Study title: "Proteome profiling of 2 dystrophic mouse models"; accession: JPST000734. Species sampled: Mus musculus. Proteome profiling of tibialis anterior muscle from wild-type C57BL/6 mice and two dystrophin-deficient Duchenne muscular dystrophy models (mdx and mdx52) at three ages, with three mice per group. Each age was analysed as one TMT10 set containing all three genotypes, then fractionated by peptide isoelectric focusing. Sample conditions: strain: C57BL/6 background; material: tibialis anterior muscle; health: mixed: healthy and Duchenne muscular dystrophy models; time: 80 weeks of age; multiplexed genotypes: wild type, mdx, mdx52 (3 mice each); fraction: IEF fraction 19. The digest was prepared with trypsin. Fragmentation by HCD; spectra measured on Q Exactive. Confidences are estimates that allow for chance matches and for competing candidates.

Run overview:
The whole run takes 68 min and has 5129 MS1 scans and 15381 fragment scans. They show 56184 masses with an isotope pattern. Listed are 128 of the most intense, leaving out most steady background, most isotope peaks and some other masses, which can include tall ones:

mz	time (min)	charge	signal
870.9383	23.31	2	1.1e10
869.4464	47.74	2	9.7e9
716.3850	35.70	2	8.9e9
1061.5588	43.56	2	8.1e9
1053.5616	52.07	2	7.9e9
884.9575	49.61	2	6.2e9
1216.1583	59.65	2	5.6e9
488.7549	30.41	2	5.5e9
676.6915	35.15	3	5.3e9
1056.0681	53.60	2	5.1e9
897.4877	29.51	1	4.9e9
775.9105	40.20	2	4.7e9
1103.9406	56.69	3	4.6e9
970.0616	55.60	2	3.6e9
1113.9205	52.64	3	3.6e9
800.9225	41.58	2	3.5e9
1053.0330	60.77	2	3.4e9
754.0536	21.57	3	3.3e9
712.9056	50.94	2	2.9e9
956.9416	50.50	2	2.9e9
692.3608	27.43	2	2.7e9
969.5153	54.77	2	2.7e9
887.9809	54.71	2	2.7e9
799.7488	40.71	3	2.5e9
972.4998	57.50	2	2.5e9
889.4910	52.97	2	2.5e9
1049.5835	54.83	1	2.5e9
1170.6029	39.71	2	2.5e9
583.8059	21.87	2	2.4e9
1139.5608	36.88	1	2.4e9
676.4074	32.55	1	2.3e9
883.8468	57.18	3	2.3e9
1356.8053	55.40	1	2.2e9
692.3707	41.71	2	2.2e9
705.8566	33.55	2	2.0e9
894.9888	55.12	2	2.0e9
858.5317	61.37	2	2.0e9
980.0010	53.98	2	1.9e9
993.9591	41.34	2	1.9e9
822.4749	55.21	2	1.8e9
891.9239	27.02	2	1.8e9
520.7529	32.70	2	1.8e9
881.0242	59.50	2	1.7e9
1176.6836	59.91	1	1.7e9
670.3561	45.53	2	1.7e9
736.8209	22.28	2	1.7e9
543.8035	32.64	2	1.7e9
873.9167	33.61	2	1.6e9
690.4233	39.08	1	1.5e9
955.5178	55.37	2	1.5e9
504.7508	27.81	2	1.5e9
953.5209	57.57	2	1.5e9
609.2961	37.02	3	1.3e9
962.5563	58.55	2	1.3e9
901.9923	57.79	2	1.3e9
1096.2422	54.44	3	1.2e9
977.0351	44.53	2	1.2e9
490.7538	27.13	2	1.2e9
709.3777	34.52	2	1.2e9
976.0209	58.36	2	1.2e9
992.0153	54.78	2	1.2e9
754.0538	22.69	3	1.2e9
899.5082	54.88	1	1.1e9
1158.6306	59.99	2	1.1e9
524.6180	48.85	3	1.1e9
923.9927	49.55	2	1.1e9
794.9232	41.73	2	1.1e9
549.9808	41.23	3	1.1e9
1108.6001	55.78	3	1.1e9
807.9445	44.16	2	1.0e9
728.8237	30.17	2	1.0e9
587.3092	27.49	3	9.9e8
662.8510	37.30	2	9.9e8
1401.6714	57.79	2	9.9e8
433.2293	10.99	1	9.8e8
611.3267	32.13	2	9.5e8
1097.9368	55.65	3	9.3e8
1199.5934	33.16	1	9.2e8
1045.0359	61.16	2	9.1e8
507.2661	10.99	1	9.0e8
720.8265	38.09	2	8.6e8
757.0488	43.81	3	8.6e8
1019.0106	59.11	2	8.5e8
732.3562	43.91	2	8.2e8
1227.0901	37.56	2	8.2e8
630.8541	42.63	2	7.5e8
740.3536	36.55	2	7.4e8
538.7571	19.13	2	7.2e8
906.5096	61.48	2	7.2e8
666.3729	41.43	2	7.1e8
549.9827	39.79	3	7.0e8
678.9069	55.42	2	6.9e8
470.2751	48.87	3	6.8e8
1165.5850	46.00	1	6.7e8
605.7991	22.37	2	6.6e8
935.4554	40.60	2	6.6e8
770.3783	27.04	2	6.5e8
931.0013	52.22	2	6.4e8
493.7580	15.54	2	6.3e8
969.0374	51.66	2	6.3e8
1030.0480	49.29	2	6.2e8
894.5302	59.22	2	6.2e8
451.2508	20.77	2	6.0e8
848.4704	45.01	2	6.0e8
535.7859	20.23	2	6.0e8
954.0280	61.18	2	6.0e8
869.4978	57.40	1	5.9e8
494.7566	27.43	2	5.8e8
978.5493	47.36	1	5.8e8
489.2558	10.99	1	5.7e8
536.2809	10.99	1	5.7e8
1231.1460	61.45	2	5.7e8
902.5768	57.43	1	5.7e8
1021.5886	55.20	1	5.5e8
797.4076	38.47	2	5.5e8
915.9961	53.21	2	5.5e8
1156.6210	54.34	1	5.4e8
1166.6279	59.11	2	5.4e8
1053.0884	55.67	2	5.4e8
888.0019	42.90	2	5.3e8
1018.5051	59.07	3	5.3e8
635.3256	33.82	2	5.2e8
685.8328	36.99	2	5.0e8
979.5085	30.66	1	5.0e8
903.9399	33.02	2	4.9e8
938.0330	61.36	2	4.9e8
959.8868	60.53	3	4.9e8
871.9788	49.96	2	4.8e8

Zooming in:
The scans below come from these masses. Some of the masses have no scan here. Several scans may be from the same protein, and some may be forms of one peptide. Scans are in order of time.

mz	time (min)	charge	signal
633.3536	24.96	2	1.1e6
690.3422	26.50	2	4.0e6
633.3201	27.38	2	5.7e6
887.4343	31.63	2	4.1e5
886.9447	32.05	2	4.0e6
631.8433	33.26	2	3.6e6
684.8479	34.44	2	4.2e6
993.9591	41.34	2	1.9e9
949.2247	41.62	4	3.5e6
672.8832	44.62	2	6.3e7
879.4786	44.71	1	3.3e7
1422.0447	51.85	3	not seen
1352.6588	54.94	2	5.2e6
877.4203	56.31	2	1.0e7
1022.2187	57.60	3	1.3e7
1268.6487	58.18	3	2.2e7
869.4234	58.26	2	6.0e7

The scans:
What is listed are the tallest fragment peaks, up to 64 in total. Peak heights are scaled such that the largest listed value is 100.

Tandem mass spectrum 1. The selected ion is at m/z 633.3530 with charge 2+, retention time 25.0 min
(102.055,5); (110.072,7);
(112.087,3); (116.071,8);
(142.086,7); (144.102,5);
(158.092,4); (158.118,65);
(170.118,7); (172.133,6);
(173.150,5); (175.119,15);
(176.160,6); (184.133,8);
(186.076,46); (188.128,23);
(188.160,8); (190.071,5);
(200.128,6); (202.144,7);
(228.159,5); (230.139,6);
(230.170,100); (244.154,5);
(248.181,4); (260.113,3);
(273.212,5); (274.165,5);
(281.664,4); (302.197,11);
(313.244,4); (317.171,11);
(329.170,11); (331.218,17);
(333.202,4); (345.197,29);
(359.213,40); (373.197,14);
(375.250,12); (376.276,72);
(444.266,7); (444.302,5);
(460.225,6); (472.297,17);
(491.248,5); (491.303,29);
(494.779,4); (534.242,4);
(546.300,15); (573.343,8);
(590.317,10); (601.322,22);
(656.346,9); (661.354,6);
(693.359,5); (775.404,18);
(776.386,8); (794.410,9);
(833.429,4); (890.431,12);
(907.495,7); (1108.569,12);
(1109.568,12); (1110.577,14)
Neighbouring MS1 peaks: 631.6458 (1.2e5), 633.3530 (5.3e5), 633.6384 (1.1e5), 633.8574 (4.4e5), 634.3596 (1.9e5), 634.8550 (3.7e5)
Ranking: {"[+229.1629]-ELTSDN[+0.9840]K[+229.1629]": "very strong"}
Protein: Titin (Ttn, A2ASS6)
Fragment ions:
* 102.055 = immonium E
* 230.170 = whole tag
* 331.218 = a1
* 359.213 = b1
* 376.276 = y1
* 444.302 = a2
* 472.297 = b2
* 491.303 = y2
* 573.343 = b3
* 693.359 = y4
* 775.404 = b5
* 794.410 = y5
* 890.431 = b6
* 907.495 = y6

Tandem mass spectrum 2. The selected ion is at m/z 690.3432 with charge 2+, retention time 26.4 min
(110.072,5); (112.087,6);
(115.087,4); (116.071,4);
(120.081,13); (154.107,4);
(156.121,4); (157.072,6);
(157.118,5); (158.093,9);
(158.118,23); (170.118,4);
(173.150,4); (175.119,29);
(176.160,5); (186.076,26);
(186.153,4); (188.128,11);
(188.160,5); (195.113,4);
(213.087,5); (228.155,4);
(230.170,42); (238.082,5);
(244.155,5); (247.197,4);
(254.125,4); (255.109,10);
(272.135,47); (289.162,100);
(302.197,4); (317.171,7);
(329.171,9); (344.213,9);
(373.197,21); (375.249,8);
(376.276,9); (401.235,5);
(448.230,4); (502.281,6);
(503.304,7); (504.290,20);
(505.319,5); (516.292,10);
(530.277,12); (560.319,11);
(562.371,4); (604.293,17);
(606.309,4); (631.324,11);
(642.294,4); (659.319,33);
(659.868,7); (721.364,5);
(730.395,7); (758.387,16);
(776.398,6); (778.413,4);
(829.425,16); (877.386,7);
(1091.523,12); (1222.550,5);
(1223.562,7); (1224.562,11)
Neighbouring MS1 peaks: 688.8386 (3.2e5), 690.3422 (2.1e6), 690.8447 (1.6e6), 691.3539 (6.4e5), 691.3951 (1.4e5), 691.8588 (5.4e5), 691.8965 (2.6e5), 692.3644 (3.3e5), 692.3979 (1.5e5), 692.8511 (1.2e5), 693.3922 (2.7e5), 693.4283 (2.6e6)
Ranking: {"[+229.1629]-NGEEVAFDNR": "very strong"}
Protein: Titin (Ttn, A2ASS6)
Fragment ions:
* 112.087 = immonium R-17
* 120.081 = immonium F
* 158.093 = y1-17
* 175.119 = y1
* 230.170 = whole tag
* 272.135 = y2-17
* 289.162 = y2
* 344.213 = b1
* 401.235 = b2
* 502.281 = a3
* 530.277 = b3
* 631.324 = a4
* 642.294 = b4-17
* 659.319 = b4
* 721.364 = y6
* 730.395 = a5
* 758.387 = b5
* 829.425 = b6
* 1091.523 = b8

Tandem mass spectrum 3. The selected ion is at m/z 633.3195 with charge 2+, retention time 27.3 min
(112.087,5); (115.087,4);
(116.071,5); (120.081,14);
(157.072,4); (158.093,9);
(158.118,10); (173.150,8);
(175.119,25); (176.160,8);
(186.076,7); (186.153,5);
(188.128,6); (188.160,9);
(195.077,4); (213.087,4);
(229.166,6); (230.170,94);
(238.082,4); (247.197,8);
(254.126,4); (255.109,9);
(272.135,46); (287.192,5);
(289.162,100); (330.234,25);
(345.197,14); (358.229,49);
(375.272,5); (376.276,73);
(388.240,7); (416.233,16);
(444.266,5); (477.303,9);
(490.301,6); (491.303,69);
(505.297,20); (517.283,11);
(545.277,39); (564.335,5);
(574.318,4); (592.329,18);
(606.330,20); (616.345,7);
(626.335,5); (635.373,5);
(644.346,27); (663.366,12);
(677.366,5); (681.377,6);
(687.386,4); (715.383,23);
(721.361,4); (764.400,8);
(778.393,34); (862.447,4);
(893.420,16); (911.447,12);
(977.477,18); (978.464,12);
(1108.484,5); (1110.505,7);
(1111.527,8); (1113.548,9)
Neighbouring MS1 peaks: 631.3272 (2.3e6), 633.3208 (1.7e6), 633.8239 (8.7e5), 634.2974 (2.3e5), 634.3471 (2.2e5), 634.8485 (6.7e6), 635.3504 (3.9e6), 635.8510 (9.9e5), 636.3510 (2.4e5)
Relative to scan 2, this peptide measures about 114.05 Da lighter. Shared peaks include that scan's y1, y2 and y6. Shifted by that mass: scan 2's b2 to 287.192 (b1 here), b3 to 416.233 (b2 here), b4 to 545.277 (b3 here), b5 to 644.346 (b4 here), b6 to 715.383 (b5 here).
Ranking: {"[+229.1629]-GEEVAFDNR": "very strong"}
Protein: Titin (Ttn, A2ASS6)
Fragment ions:
* 112.087 = immonium R-17
* 120.081 = immonium F
* 158.093 = y1-17
* 175.119 = y1
* 230.170 = whole tag
* 272.135 = y2-17
* 287.192 = b1
* 289.162 = y2
* 388.240 = a2
* 416.233 = b2
* 517.283 = a3
* 545.277 = b3
* 626.335 = b4-18
* 644.346 = b4
* 687.386 = a5
* 715.383 = b5
* 721.361 = y6
* 862.447 = b6
* 977.477 = b7

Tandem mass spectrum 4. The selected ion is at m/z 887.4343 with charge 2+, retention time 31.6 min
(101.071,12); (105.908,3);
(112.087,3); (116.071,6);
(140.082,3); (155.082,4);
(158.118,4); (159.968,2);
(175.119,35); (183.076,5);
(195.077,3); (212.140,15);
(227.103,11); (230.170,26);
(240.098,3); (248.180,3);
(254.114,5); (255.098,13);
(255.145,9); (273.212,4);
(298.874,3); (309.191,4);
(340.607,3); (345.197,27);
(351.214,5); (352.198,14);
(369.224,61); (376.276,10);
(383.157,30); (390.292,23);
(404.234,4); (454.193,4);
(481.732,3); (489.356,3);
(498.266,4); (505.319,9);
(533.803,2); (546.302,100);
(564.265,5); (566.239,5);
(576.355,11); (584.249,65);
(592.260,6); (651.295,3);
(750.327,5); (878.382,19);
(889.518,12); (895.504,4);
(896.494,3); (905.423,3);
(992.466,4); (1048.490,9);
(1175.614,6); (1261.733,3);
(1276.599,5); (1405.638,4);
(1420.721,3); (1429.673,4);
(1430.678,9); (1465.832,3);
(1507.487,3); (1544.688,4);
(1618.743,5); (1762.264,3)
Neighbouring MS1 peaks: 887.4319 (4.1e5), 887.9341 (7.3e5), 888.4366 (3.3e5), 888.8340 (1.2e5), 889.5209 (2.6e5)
Ranking: {"[+229.1629]-DSC[+57.0215]SAQLGVQ[+0.9840]EPPR": "very strong"}
Protein: Titin (Ttn, A2ASS6)
Fragment ions:
* 101.071 = immonium Q
* 112.087 = immonium R-17
* 175.119 = y1
* 230.170 = whole tag
* 255.145 = y2-17
* 345.197 = b1
* 351.214 = y3-18
* 352.198 = y3-17
* 369.224 = y3
* 404.234 = a2
* 498.266 = y4
* 564.265 = a3
* 592.260 = b3
* 750.327 = b5
* 878.382 = b6
* 896.494 = y8
* 1048.490 = b8
* 1276.599 = b10
* 1405.638 = b11
* 1429.673 = y13

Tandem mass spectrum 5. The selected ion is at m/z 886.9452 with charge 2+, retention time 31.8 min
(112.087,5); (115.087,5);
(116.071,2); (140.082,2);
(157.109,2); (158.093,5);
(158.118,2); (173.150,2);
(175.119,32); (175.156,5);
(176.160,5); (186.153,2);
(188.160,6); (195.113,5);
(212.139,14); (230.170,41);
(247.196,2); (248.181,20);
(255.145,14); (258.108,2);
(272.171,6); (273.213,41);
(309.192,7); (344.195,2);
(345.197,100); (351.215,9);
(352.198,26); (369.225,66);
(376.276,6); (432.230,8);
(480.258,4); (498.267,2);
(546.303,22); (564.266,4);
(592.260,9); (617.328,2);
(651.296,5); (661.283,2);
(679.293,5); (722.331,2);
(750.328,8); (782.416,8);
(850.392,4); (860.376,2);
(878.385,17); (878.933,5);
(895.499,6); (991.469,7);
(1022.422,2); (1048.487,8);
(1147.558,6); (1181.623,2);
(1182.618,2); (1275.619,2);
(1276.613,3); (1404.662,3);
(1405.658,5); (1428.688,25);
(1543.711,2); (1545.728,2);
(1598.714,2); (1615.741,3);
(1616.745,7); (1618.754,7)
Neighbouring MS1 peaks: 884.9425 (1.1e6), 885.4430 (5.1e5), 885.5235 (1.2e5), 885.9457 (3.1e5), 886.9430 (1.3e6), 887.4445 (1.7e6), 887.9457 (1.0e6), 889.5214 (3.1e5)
Against scan 4, the neutral mass is about 0.98 Da lighter. Shared peaks include that scan's b1, b3, b5, b6, b8, y1, y3 and y4. Shifted by that mass: scan 4's b10 to 1275.619, b11 to 1404.662, y8 to 895.499, y13 to 1428.688.
Ranking: {"[+229.1629]-DSC[+57.0215]SAQLGVQEPPR": "very strong"}
Protein: Titin (Ttn, A2ASS6)
Fragment ions:
* 112.087 = immonium R-17
* 157.109 = y1-18
* 158.093 = y1-17
* 175.119 = y1
* 195.113 = internal PP
* 230.170 = whole tag
* 255.145 = y2-17
* 258.108 = internal QE
* 272.171 = y2
* 345.197 = b1
* 351.215 = y3-18
* 352.198 = y3-17
* 369.225 = y3
* 432.230 = b2
* 480.258 = y4-18
* 498.267 = y4
* 564.266 = a3
* 592.260 = b3
* 651.296 = a4
* 661.283 = b4-18
* 679.293 = b4
* 722.331 = a5
* 750.328 = b5
* 782.416 = y7
* 850.392 = a6
* 860.376 = b6-18
* 878.385 = b6
* 895.499 = y8
* 991.469 = b7
* 1048.487 = b8
* 1147.558 = b9
* 1181.623 = y11
* 1182.618 = y11 isotope
* 1275.619 = b10
* 1276.613 = b10 isotope
* 1404.662 = b11
* 1428.688 = y13

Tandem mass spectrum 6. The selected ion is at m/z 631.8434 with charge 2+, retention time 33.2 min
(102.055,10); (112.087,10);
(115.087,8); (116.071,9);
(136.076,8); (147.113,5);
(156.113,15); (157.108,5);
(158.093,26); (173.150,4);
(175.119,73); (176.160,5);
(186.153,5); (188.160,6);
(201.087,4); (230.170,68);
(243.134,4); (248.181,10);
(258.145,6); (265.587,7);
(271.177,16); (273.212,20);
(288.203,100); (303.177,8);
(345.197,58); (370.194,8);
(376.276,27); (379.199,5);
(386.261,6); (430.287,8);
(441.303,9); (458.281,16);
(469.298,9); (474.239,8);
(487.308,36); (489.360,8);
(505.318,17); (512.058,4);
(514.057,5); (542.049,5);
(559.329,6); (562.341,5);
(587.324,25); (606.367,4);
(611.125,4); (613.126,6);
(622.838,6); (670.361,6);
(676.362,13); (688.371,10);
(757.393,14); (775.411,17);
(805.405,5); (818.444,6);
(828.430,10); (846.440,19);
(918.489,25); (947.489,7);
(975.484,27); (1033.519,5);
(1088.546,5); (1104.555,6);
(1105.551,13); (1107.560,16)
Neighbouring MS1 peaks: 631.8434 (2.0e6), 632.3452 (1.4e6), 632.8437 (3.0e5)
Ranking: {"[+229.1629]-DLETSAELR": "very strong"}
Protein: Titin (Ttn, A2ASS6)
Fragment ions:
* 102.055 = immonium E
* 112.087 = immonium R-17
* 157.108 = y1-18
* 158.093 = y1-17
* 175.119 = y1
* 201.087 = internal AE
* 230.170 = whole tag
* 243.134 = internal LE
* 271.177 = y2-17
* 288.203 = y2
* 345.197 = b1
* 430.287 = a2
* 458.281 = b2
* 559.329 = a3
* 587.324 = b3
* 622.838 = precursor-18^2+
* 670.361 = b4-18
* 676.362 = y6
* 688.371 = b4
* 757.393 = b5-18
* 775.411 = b5
* 805.405 = y7
* 818.444 = a6
* 828.430 = b6-18
* 846.440 = b6
* 918.489 = y8
* 947.489 = a7
* 975.484 = b7

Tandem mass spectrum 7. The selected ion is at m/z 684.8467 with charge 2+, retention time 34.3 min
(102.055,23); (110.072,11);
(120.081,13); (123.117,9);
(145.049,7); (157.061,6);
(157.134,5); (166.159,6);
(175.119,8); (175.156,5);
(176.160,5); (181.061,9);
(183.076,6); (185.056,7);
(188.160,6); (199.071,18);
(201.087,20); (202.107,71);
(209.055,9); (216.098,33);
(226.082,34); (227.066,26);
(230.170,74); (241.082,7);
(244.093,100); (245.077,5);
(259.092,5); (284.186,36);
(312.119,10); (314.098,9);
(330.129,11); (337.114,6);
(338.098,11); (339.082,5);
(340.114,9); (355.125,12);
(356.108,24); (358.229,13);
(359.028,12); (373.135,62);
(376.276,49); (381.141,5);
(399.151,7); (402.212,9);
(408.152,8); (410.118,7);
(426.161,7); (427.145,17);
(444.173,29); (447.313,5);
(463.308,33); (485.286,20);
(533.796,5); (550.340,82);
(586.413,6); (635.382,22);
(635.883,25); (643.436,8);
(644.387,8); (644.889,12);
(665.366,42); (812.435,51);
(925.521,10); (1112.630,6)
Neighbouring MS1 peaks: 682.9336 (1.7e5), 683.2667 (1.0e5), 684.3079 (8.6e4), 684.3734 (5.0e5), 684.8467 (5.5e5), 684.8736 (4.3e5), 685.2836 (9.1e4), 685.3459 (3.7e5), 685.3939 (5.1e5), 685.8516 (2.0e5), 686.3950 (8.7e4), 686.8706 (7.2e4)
Ranking: {"NEEAIFDSSK[+229.1629]": "very strong"}
Protein: Titin (Ttn, A2ASS6)
Fragment ions:
* 102.055 = immonium E
* 120.081 = immonium F
* 183.076 = internal EA-18
* 201.087 = internal EA
* 216.098 = a2
* 226.082 = b2-18
* 227.066 = b2-17
* 230.170 = whole tag
* 241.082 = internal EE-18
* 244.093 = b2
* 259.092 = internal EE
* 312.119 = internal EEA-18
* 330.129 = internal EEA
* 355.125 = b3-18
* 356.108 = b3-17
* 373.135 = b3
* 376.276 = y1
* 426.161 = b4-18
* 427.145 = b4-17
* 444.173 = b4
* 463.308 = y2
* 550.340 = y3
* 665.366 = y4
* 812.435 = y5
* 925.521 = y6

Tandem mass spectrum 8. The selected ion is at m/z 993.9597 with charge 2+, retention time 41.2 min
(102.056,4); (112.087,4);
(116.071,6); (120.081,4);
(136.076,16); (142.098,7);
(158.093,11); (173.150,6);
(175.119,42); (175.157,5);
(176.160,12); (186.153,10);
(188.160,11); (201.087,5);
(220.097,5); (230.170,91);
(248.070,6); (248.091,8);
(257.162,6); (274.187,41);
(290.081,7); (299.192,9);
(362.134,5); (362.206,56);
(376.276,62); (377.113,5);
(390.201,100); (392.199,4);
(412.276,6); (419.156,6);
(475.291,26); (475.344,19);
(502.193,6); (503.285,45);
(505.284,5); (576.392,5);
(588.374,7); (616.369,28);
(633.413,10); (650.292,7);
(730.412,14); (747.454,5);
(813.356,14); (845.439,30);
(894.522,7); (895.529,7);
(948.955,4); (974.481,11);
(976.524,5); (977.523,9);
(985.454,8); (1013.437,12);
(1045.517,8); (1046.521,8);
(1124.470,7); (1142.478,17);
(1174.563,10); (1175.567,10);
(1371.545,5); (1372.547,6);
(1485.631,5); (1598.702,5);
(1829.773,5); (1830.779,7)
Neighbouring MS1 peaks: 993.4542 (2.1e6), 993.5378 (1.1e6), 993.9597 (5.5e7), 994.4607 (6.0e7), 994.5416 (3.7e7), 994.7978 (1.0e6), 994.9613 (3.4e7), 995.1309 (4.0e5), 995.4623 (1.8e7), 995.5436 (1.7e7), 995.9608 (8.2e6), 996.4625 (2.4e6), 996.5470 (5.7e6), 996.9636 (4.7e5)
Ranking: {"[+229.1629]-C[+57.0215]LLNDEAEYSC[+57.0215]EVR": "very strong"}
Protein: Titin (Ttn, A2ASS6)
Fragment ions:
* 102.056 = immonium E
* 112.087 = immonium R-17
* 136.076 = immonium Y
* 158.093 = y1-17
* 175.119 = y1
* 201.087 = internal EA
* 230.170 = whole tag
* 248.070 = internal SC[+57.0215]
* 257.162 = y2-17
* 274.187 = y2
* 290.081 = internal C[+57.0215]E
* 362.206 = a1
* 377.113 = internal SC[+57.0215]E
* 390.201 = b1
* 475.291 = a2
* 503.285 = b2
* 588.374 = a3
* 616.369 = b3
* 650.292 = y5
* 730.412 = b4
* 813.356 = y6
* 845.439 = b5
* 974.481 = b6
* 985.454 = precursor-17^2+
* 1013.437 = y8
* 1045.517 = b7
* 1046.521 = b7 isotope
* 1124.470 = y9-18
* 1142.478 = y9
* 1174.563 = b8
* 1175.567 = b8 isotope
* 1371.545 = y11
* 1372.547 = y11 isotope

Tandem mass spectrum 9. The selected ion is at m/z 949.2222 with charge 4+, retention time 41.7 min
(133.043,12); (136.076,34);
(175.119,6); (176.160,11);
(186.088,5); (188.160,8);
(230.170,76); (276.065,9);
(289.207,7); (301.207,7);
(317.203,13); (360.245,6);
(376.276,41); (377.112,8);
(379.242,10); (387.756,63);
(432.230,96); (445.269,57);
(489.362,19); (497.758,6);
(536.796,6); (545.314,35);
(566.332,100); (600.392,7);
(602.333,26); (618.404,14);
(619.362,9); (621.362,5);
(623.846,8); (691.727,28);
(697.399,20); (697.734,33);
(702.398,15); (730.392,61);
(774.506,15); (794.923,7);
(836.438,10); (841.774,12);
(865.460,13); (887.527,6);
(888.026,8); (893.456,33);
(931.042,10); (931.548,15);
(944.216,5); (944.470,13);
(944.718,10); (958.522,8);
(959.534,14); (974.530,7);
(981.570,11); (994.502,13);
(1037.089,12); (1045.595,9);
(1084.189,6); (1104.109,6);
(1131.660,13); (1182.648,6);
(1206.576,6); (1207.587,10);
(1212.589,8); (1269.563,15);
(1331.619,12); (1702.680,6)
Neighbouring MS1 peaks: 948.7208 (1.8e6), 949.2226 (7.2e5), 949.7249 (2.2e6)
Ranking: {"[+229.1629]-SDIGQYTC[+57.0215]DC[+57.0215]GTDQTSGK[+229.1629]LDIEDREIK[+229.1629] with an M+2 precursor": "strong", "[+229.1629]-SDIGQYTC[+57.0215]DC[+57.0215]GTDQ[+0.9840]TSGK[+229.1629]LDIEDREIK[+229.1629] with an M+1 precursor": "very weak"}
A deamidated peptide is hard to tell from a heavier isotope of the unmodified one.
Protein: Titin (Ttn, A2ASS6)
Fragment ions under the best match:
* 133.043 = immonium C(cam)
* 136.076 = immonium Y
* 186.088 = internal GQ
* 230.170 = whole tag
* 276.065 = internal C[+57.0215]D
* 289.207 = a1
* 317.203 = b1
* 376.276 = y1
* 377.112 = internal TC[+57.0215]D
* 379.242 = y4-17^2+
* 387.756 = y4^2+
* 432.230 = b2
* 445.269 = y5^2+
* 489.362 = y2
* 545.314 = b3
* 566.332 = y7^2+
* 600.392 = y3-18
* 602.333 = b4
* 618.404 = y3
* 623.846 = y8^2+
* 697.399 = y14^3+
* 697.734 = y14^3+ isotope
* 702.398 = a5
* 730.392 = b5
* 774.506 = y4
* 841.774 = y18^3+
* 865.460 = a6
* 887.527 = y11^2+
* 888.026 = y11^2+ isotope
* 893.456 = b6
* 931.042 = y12^2+
* 931.548 = y12^2+ isotope
* 944.216 = precursor-18^4+
* 944.470 = precursor-17^4+
* 944.718 = precursor-17^4+ isotope
* 981.570 = y13^2+
* 994.502 = b7
* 1037.089 = y14-17^2+
* 1045.595 = y14^2+
* 1131.660 = y7
* 1269.563 = b9
* 1702.680 = b13

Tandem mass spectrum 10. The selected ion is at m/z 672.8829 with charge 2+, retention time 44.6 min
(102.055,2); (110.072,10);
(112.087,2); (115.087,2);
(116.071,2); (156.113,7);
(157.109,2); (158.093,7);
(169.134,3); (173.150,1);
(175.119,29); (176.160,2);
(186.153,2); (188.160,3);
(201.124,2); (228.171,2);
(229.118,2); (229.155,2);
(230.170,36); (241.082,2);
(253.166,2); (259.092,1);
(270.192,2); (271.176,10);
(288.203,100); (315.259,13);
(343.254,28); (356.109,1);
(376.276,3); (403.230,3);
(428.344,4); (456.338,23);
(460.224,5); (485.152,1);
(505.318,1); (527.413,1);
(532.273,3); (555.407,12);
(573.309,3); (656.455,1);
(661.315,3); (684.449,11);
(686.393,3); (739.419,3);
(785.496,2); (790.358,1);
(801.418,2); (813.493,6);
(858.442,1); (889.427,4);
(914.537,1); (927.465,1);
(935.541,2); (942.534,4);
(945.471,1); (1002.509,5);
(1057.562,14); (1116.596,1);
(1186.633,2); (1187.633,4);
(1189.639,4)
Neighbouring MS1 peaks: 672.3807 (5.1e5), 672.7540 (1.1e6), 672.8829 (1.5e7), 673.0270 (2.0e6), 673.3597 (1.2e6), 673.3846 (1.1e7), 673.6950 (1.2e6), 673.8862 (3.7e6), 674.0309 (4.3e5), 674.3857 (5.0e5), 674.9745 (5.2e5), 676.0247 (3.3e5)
Ranking: {"[+229.1629]-LIVEEEDLR": "very strong"}
Protein: Titin (Ttn, A2ASS6)
Fragment ions:
* 102.055 = immonium E
* 112.087 = immonium R-17
* 157.109 = y1-18
* 158.093 = y1-17
* 175.119 = y1
* 201.124 = internal VE-28
* 229.118 = internal VE
* 230.170 = whole tag
* 241.082 = internal EE-18
* 259.092 = internal EE
* 270.192 = y2-18
* 271.176 = y2-17
* 288.203 = y2
* 315.259 = a1
* 343.254 = b1
* 403.230 = y3
* 428.344 = a2
* 456.338 = b2
* 527.413 = a3
* 532.273 = y4
* 555.407 = b3
* 656.455 = a4
* 661.315 = y5
* 684.449 = b4
* 785.496 = a5
* 790.358 = y6
* 813.493 = b5
* 889.427 = y7
* 914.537 = a6
* 942.534 = b6
* 1002.509 = y8
* 1057.562 = b7

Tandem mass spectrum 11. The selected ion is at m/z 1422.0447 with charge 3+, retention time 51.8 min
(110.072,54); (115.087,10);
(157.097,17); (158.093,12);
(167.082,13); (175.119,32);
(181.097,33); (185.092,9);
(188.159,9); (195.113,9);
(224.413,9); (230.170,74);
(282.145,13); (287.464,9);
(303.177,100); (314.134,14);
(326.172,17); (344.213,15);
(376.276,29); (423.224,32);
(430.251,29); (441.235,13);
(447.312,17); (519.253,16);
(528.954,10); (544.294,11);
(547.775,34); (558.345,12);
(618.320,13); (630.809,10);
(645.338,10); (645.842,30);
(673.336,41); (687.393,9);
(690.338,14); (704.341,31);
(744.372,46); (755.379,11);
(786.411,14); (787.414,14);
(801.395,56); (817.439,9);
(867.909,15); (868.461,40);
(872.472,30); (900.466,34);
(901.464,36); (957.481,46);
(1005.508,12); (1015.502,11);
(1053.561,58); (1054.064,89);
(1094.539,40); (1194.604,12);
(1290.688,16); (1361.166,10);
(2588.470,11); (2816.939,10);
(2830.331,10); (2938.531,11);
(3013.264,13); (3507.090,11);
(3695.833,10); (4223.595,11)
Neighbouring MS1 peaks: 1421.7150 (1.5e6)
Ranking: {"[+229.1629]-AENEAGVGHPSEPTEILSIEDPTSPPSPPLDLHVTDAGR with an M+3 precursor": "strong"}
Protein: Titin (Ttn, A2ASS6)
Fragment ions:
* 110.072 = immonium H
* 157.097 = internal GV
* 158.093 = y1-17
* 167.082 = internal PS-18
* 175.119 = y1
* 185.092 = internal PS
* 195.113 = internal PP
* 230.170 = whole tag
* 282.145 = internal SPP
* 303.177 = y3
* 314.134 = internal PSE
* 326.172 = internal PLD
* 423.224 = internal PPLD
* 430.251 = b2
* 441.235 = internal PTEI
* 519.253 = y5
* 544.294 = b3
* 547.775 = b9^2+
* 618.320 = y6
* 630.809 = b11-18^2+
* 645.338 = a4
* 645.842 = y12^2+
* 673.336 = b4
* 704.341 = b12^2+
* 744.372 = b5
* 755.379 = y7
* 786.411 = y15^2+
* 801.395 = b6
* 867.909 = b15^2+
* 868.461 = y8
* 872.472 = a7
* 900.466 = b7
* 901.464 = b7 isotope
* 957.481 = b8
* 1015.502 = b18-18^2+
* 1094.539 = b9
* 1290.688 = y12

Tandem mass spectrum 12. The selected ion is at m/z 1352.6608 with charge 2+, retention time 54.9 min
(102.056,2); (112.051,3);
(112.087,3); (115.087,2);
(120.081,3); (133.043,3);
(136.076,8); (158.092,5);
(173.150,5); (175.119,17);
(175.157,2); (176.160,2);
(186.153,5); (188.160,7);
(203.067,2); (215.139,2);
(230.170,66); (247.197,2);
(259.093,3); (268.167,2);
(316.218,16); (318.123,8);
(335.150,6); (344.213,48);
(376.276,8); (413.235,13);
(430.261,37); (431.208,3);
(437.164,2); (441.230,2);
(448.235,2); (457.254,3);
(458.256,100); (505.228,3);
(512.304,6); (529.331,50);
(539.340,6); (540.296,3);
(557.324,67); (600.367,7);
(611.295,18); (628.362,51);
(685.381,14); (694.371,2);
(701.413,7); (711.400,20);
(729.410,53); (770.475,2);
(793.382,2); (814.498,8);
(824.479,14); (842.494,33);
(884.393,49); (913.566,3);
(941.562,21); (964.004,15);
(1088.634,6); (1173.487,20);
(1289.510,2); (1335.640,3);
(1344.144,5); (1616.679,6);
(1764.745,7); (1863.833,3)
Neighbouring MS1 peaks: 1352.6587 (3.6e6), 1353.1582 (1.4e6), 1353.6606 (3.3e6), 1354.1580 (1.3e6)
Ranking: {"[+229.1629]-NNVATLVFTQVDSSDSGEYIC[+57.0215]R": "very strong"}
Protein: Titin (Ttn, A2ASS6)
Fragment ions:
* 102.056 = immonium E
* 112.087 = immonium R-17
* 120.081 = immonium F
* 133.043 = immonium C(cam)
* 136.076 = immonium Y
* 158.092 = y1-17
* 175.119 = y1
* 203.067 = internal DS
* 215.139 = internal TL
* 230.170 = whole tag
* 316.218 = a1
* 318.123 = y2-17
* 335.150 = y2
* 344.213 = b1
* 430.261 = a2
* 431.208 = y3-17
* 437.164 = internal SGEY
* 441.230 = b2-17
* 448.235 = y3
* 458.256 = b2
* 529.331 = a3
* 540.296 = b3-17
* 557.324 = b3
* 600.367 = a4
* 611.295 = y4
* 628.362 = b4
* 701.413 = a5
* 711.400 = b5-18
* 729.410 = b5
* 814.498 = a6
* 824.479 = b6-18
* 842.494 = b6
* 884.393 = y7
* 913.566 = a7
* 941.562 = b7
* 1088.634 = b8
* 1173.487 = y10
* 1344.144 = precursor-17^2+
* 1616.679 = y14

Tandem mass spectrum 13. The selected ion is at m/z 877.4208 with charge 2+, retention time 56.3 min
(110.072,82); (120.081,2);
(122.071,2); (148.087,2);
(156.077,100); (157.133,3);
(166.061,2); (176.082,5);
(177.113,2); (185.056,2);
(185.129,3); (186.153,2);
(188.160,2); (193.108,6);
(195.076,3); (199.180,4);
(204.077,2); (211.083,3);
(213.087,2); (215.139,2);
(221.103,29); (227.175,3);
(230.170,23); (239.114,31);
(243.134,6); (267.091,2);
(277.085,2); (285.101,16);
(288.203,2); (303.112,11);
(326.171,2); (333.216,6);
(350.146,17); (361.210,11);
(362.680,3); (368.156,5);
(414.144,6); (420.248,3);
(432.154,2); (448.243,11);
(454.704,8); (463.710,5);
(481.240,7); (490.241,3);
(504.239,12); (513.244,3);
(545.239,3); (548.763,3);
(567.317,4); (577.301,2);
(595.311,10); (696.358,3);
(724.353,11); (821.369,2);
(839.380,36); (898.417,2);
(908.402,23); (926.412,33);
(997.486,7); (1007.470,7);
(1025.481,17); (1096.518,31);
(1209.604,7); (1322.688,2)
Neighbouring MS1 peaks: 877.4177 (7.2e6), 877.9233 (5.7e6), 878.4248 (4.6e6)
Ranking: {"[+229.1629]-MSFEDSVAILEM[+15.9949]H": "very strong"}
Protein: Titin (Ttn, A2ASS6)
Fragment ions:
* 110.072 = immonium H
* 120.081 = immonium F
* 156.077 = y1
* 157.133 = internal AI-28
* 185.129 = internal AI
* 199.180 = internal IL-28
* 215.139 = internal LE-28
* 227.175 = internal IL
* 230.170 = whole tag
* 239.114 = y2-64
* 243.134 = internal LE
* 277.085 = internal EM[+15.9949]
* 285.101 = y2-18
* 303.112 = y2
* 333.216 = a1
* 361.210 = b1
* 368.156 = y3-64
* 414.144 = y3-18
* 420.248 = a2
* 432.154 = y3
* 448.243 = b2
* 481.240 = y4-64
* 545.239 = y4
* 567.317 = a3
* 577.301 = b3-18
* 595.311 = b3
* 696.358 = a4
* 724.353 = b4
* 821.369 = b5-18
* 839.380 = b5
* 898.417 = a6
* 908.402 = b6-18
* 926.412 = b6
* 997.486 = a7
* 1007.470 = b7-18
* 1025.481 = b7
* 1096.518 = b8
* 1209.604 = b9
* 1322.688 = b10

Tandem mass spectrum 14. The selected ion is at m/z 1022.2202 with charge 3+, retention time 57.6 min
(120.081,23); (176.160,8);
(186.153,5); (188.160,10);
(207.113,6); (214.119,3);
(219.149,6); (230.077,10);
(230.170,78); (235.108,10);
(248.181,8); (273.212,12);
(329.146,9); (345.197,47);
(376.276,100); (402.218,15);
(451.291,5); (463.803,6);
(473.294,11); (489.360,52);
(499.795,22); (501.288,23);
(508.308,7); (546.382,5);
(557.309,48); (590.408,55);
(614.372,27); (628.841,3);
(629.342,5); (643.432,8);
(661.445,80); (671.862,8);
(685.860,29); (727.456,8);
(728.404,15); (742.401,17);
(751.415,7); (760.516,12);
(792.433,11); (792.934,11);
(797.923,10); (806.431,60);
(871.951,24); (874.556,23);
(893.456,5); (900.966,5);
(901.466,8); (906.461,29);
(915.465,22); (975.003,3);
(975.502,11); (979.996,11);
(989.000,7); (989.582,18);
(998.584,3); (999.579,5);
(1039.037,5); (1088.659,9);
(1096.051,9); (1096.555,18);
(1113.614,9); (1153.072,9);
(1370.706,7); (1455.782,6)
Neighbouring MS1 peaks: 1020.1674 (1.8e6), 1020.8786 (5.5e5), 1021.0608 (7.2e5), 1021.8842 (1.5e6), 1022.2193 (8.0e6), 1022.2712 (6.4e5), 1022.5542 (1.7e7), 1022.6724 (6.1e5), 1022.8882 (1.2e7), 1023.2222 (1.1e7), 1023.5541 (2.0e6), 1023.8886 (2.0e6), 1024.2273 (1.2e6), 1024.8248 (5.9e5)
Ranking: {"[+229.1629]-DGVLLRDDE[+14.0157]NLQMSFVDNVATLK[+229.1629]": "strong"}
Protein: Titin (Ttn, A2ASS6)
Fragment ions:
* 120.081 = immonium F
* 207.113 = internal SF-28
* 214.119 = internal NV
* 230.077 = internal DN
* 230.170 = whole tag
* 235.108 = internal SF
* 329.146 = internal VDN
* 345.197 = b1
* 376.276 = y1
* 402.218 = b2
* 473.294 = a3
* 489.360 = y2
* 499.795 = b7^2+
* 501.288 = b3
* 557.309 = b8^2+
* 590.408 = y3
* 614.372 = b4
* 628.841 = b9^2+
* 643.432 = y4-18
* 661.445 = y4
* 685.860 = b10^2+
* 727.456 = b5
* 742.401 = b11^2+
* 760.516 = y5
* 797.923 = b12-17^2+
* 806.431 = b12^2+
* 871.951 = b13^2+
* 874.556 = y6
* 906.461 = b14-18^2+
* 915.465 = b14^2+
* 979.996 = b15-18^2+
* 989.000 = b15^2+
* 989.582 = y7
* 998.584 = b7
* 1088.659 = y8
* 1096.051 = b17^2+
* 1096.555 = b17^2+ isotope
* 1113.614 = b8
* 1153.072 = b18^2+
* 1370.706 = b10

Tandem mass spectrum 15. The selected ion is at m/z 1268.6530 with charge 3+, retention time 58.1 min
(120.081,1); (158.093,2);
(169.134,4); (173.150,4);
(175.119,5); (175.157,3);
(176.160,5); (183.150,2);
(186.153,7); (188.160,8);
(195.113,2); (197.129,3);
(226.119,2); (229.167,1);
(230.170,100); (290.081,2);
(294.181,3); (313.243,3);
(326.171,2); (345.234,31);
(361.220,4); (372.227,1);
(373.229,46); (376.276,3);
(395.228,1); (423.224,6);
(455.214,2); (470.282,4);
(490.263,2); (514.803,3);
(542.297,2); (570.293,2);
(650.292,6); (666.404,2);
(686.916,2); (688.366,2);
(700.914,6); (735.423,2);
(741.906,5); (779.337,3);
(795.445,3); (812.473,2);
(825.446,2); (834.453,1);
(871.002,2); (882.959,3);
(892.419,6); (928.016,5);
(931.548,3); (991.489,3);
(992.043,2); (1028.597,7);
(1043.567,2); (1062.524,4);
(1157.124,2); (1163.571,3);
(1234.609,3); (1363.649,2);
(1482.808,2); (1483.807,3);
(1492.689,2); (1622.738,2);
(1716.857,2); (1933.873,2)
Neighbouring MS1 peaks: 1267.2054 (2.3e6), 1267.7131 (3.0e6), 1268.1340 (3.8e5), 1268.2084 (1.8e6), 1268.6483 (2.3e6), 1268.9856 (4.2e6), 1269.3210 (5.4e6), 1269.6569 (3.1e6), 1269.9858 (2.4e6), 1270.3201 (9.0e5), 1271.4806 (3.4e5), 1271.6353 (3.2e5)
Ranking: {"[+229.1629]-E[+14.0157]PPVEFTK[+229.1629]PLEDQTVEEEATAVLEC[+57.0215]EVSR": "strong"}
Protein: Titin (Ttn, A2ASS6)
Fragment ions:
* 120.081 = immonium F
* 158.093 = y1-17
* 169.134 = internal PV-28
* 175.119 = y1
* 195.113 = internal PP
* 197.129 = internal PV
* 230.170 = whole tag
* 290.081 = internal EC[+57.0215]
* 294.181 = internal PPV
* 326.171 = internal PVE
* 345.234 = a1
* 361.220 = y3
* 373.229 = b1
* 423.224 = internal PPVE
* 455.214 = internal PLED
* 470.282 = b2
* 490.263 = y4
* 570.293 = internal PPVEF
* 650.292 = y5
* 666.404 = b4
* 700.914 = b8^2+
* 735.423 = internal EFTK[+229.1629]
* 779.337 = y6
* 795.445 = b5
* 892.419 = y7
* 928.016 = b12^2+
* 931.548 = internal PVEFTK[+229.1629]
* 991.489 = y8
* 992.043 = b13^2+
* 1043.567 = b7
* 1062.524 = y9
* 1163.571 = y10
* 1234.609 = y11
* 1363.649 = y12
* 1492.689 = y13

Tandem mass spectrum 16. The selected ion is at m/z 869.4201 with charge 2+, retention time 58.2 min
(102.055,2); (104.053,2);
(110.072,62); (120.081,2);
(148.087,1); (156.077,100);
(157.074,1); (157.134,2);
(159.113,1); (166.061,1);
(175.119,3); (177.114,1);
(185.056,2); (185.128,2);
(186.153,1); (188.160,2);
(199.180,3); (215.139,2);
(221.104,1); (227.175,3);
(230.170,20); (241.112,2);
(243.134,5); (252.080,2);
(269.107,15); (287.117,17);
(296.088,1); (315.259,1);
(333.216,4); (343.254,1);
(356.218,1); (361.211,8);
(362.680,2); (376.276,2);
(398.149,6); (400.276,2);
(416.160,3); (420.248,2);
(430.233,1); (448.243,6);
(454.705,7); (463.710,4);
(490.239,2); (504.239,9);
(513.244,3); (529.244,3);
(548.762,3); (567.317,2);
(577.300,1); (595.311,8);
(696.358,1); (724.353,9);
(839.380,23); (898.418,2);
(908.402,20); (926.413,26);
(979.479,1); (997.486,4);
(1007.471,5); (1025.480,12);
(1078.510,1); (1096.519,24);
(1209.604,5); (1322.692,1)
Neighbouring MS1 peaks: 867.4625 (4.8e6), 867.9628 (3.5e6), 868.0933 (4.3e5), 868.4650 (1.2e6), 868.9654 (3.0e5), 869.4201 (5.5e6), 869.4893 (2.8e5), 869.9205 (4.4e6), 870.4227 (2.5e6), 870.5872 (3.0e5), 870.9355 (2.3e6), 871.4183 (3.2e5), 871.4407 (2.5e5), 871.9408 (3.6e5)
Against scan 13, the neutral mass is about 16.00 Da lighter. Recurring here: that scan's b4, b5, b6, b7, b8, b9, b10 and y1. Moved by the same mass: that scan's y2 to 287.117, y3 to 416.160, y4 to 529.244.
Ranking: {"[+229.1629]-MSFEDSVAILEMH": "very strong"}
Protein: Titin (Ttn, A2ASS6)
Fragment ions:
* 102.055 = immonium E
* 104.053 = immonium M
* 110.072 = immonium H
* 120.081 = immonium F
* 156.077 = y1
* 157.134 = internal AI-28
* 185.128 = internal AI
* 199.180 = internal IL-28
* 215.139 = internal LE-28
* 227.175 = internal IL
* 230.170 = whole tag
* 243.134 = internal LE
* 269.107 = y2-18
* 287.117 = y2
* 333.216 = a1
* 356.218 = internal ILE
* 361.211 = b1
* 398.149 = y3-18
* 416.160 = y3
* 420.248 = a2
* 430.233 = b2-18
* 448.243 = b2
* 529.244 = y4
* 567.317 = a3
* 577.300 = b3-18
* 595.311 = b3
* 696.358 = a4
* 724.353 = b4
* 839.380 = b5
* 898.418 = a6
* 908.402 = b6-18
* 926.413 = b6
* 997.486 = a7
* 1007.471 = b7-18
* 1025.480 = b7
* 1078.510 = b8-18
* 1096.519 = b8
* 1209.604 = b9
* 1322.692 = b10

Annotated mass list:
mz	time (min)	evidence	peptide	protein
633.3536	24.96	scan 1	[+229.1629]-ELTSDN[+0.9840]K[+229.1629]	Ttn
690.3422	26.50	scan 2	[+229.1629]-NGEEVAFDNR	Ttn
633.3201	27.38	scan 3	[+229.1629]-GEEVAFDNR	Ttn
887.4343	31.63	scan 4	[+229.1629]-DSC[+57.0215]SAQLGVQ[+0.9840]EPPR	Ttn
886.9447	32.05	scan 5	[+229.1629]-DSC[+57.0215]SAQLGVQEPPR	Ttn
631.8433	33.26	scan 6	[+229.1629]-DLETSAELR	Ttn
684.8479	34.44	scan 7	NEEAIFDSSK[+229.1629]	Ttn
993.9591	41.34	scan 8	[+229.1629]-C[+57.0215]LLNDEAEYSC[+57.0215]EVR	Ttn
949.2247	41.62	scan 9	[+229.1629]-SDIGQYTC[+57.0215]DC[+57.0215]GTDQTSGK[+229.1629]LDIEDREIK[+229.1629] with an M+2 precursor	Ttn
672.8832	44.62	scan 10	[+229.1629]-LIVEEEDLR	Ttn
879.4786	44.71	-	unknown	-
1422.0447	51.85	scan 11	[+229.1629]-AENEAGVGHPSEPTEILSIEDPTSPPSPPLDLHVTDAGR with an M+3 precursor	Ttn
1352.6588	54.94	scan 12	[+229.1629]-NNVATLVFTQVDSSDSGEYIC[+57.0215]R	Ttn
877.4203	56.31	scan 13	[+229.1629]-MSFEDSVAILEM[+15.9949]H	Ttn
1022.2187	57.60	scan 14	[+229.1629]-DGVLLRDDE[+14.0157]NLQMSFVDNVATLK[+229.1629]	Ttn
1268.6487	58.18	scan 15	[+229.1629]-E[+14.0157]PPVEFTK[+229.1629]PLEDQTVEEEATAVLEC[+57.0215]EVSR	Ttn
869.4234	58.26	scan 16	[+229.1629]-MSFEDSVAILEMH	Ttn

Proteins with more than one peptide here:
- Scans 1, 2, 3, 4, 5, 6, 7, 8, 9, 10, 11, 12, 13, 14, 15 and 16: 14 peptides of Titin (Ttn, A2ASS6). These scans cover residues 7099-7121, 8181-8194, 8242-8254, 8513-8519, 8901-8922, 9708-9716, 13871-13897, 14071-14099, 14224-14237, 14464-14473, 14516-14524, 14558-14567 and 16049-16087 of its 35213 residues.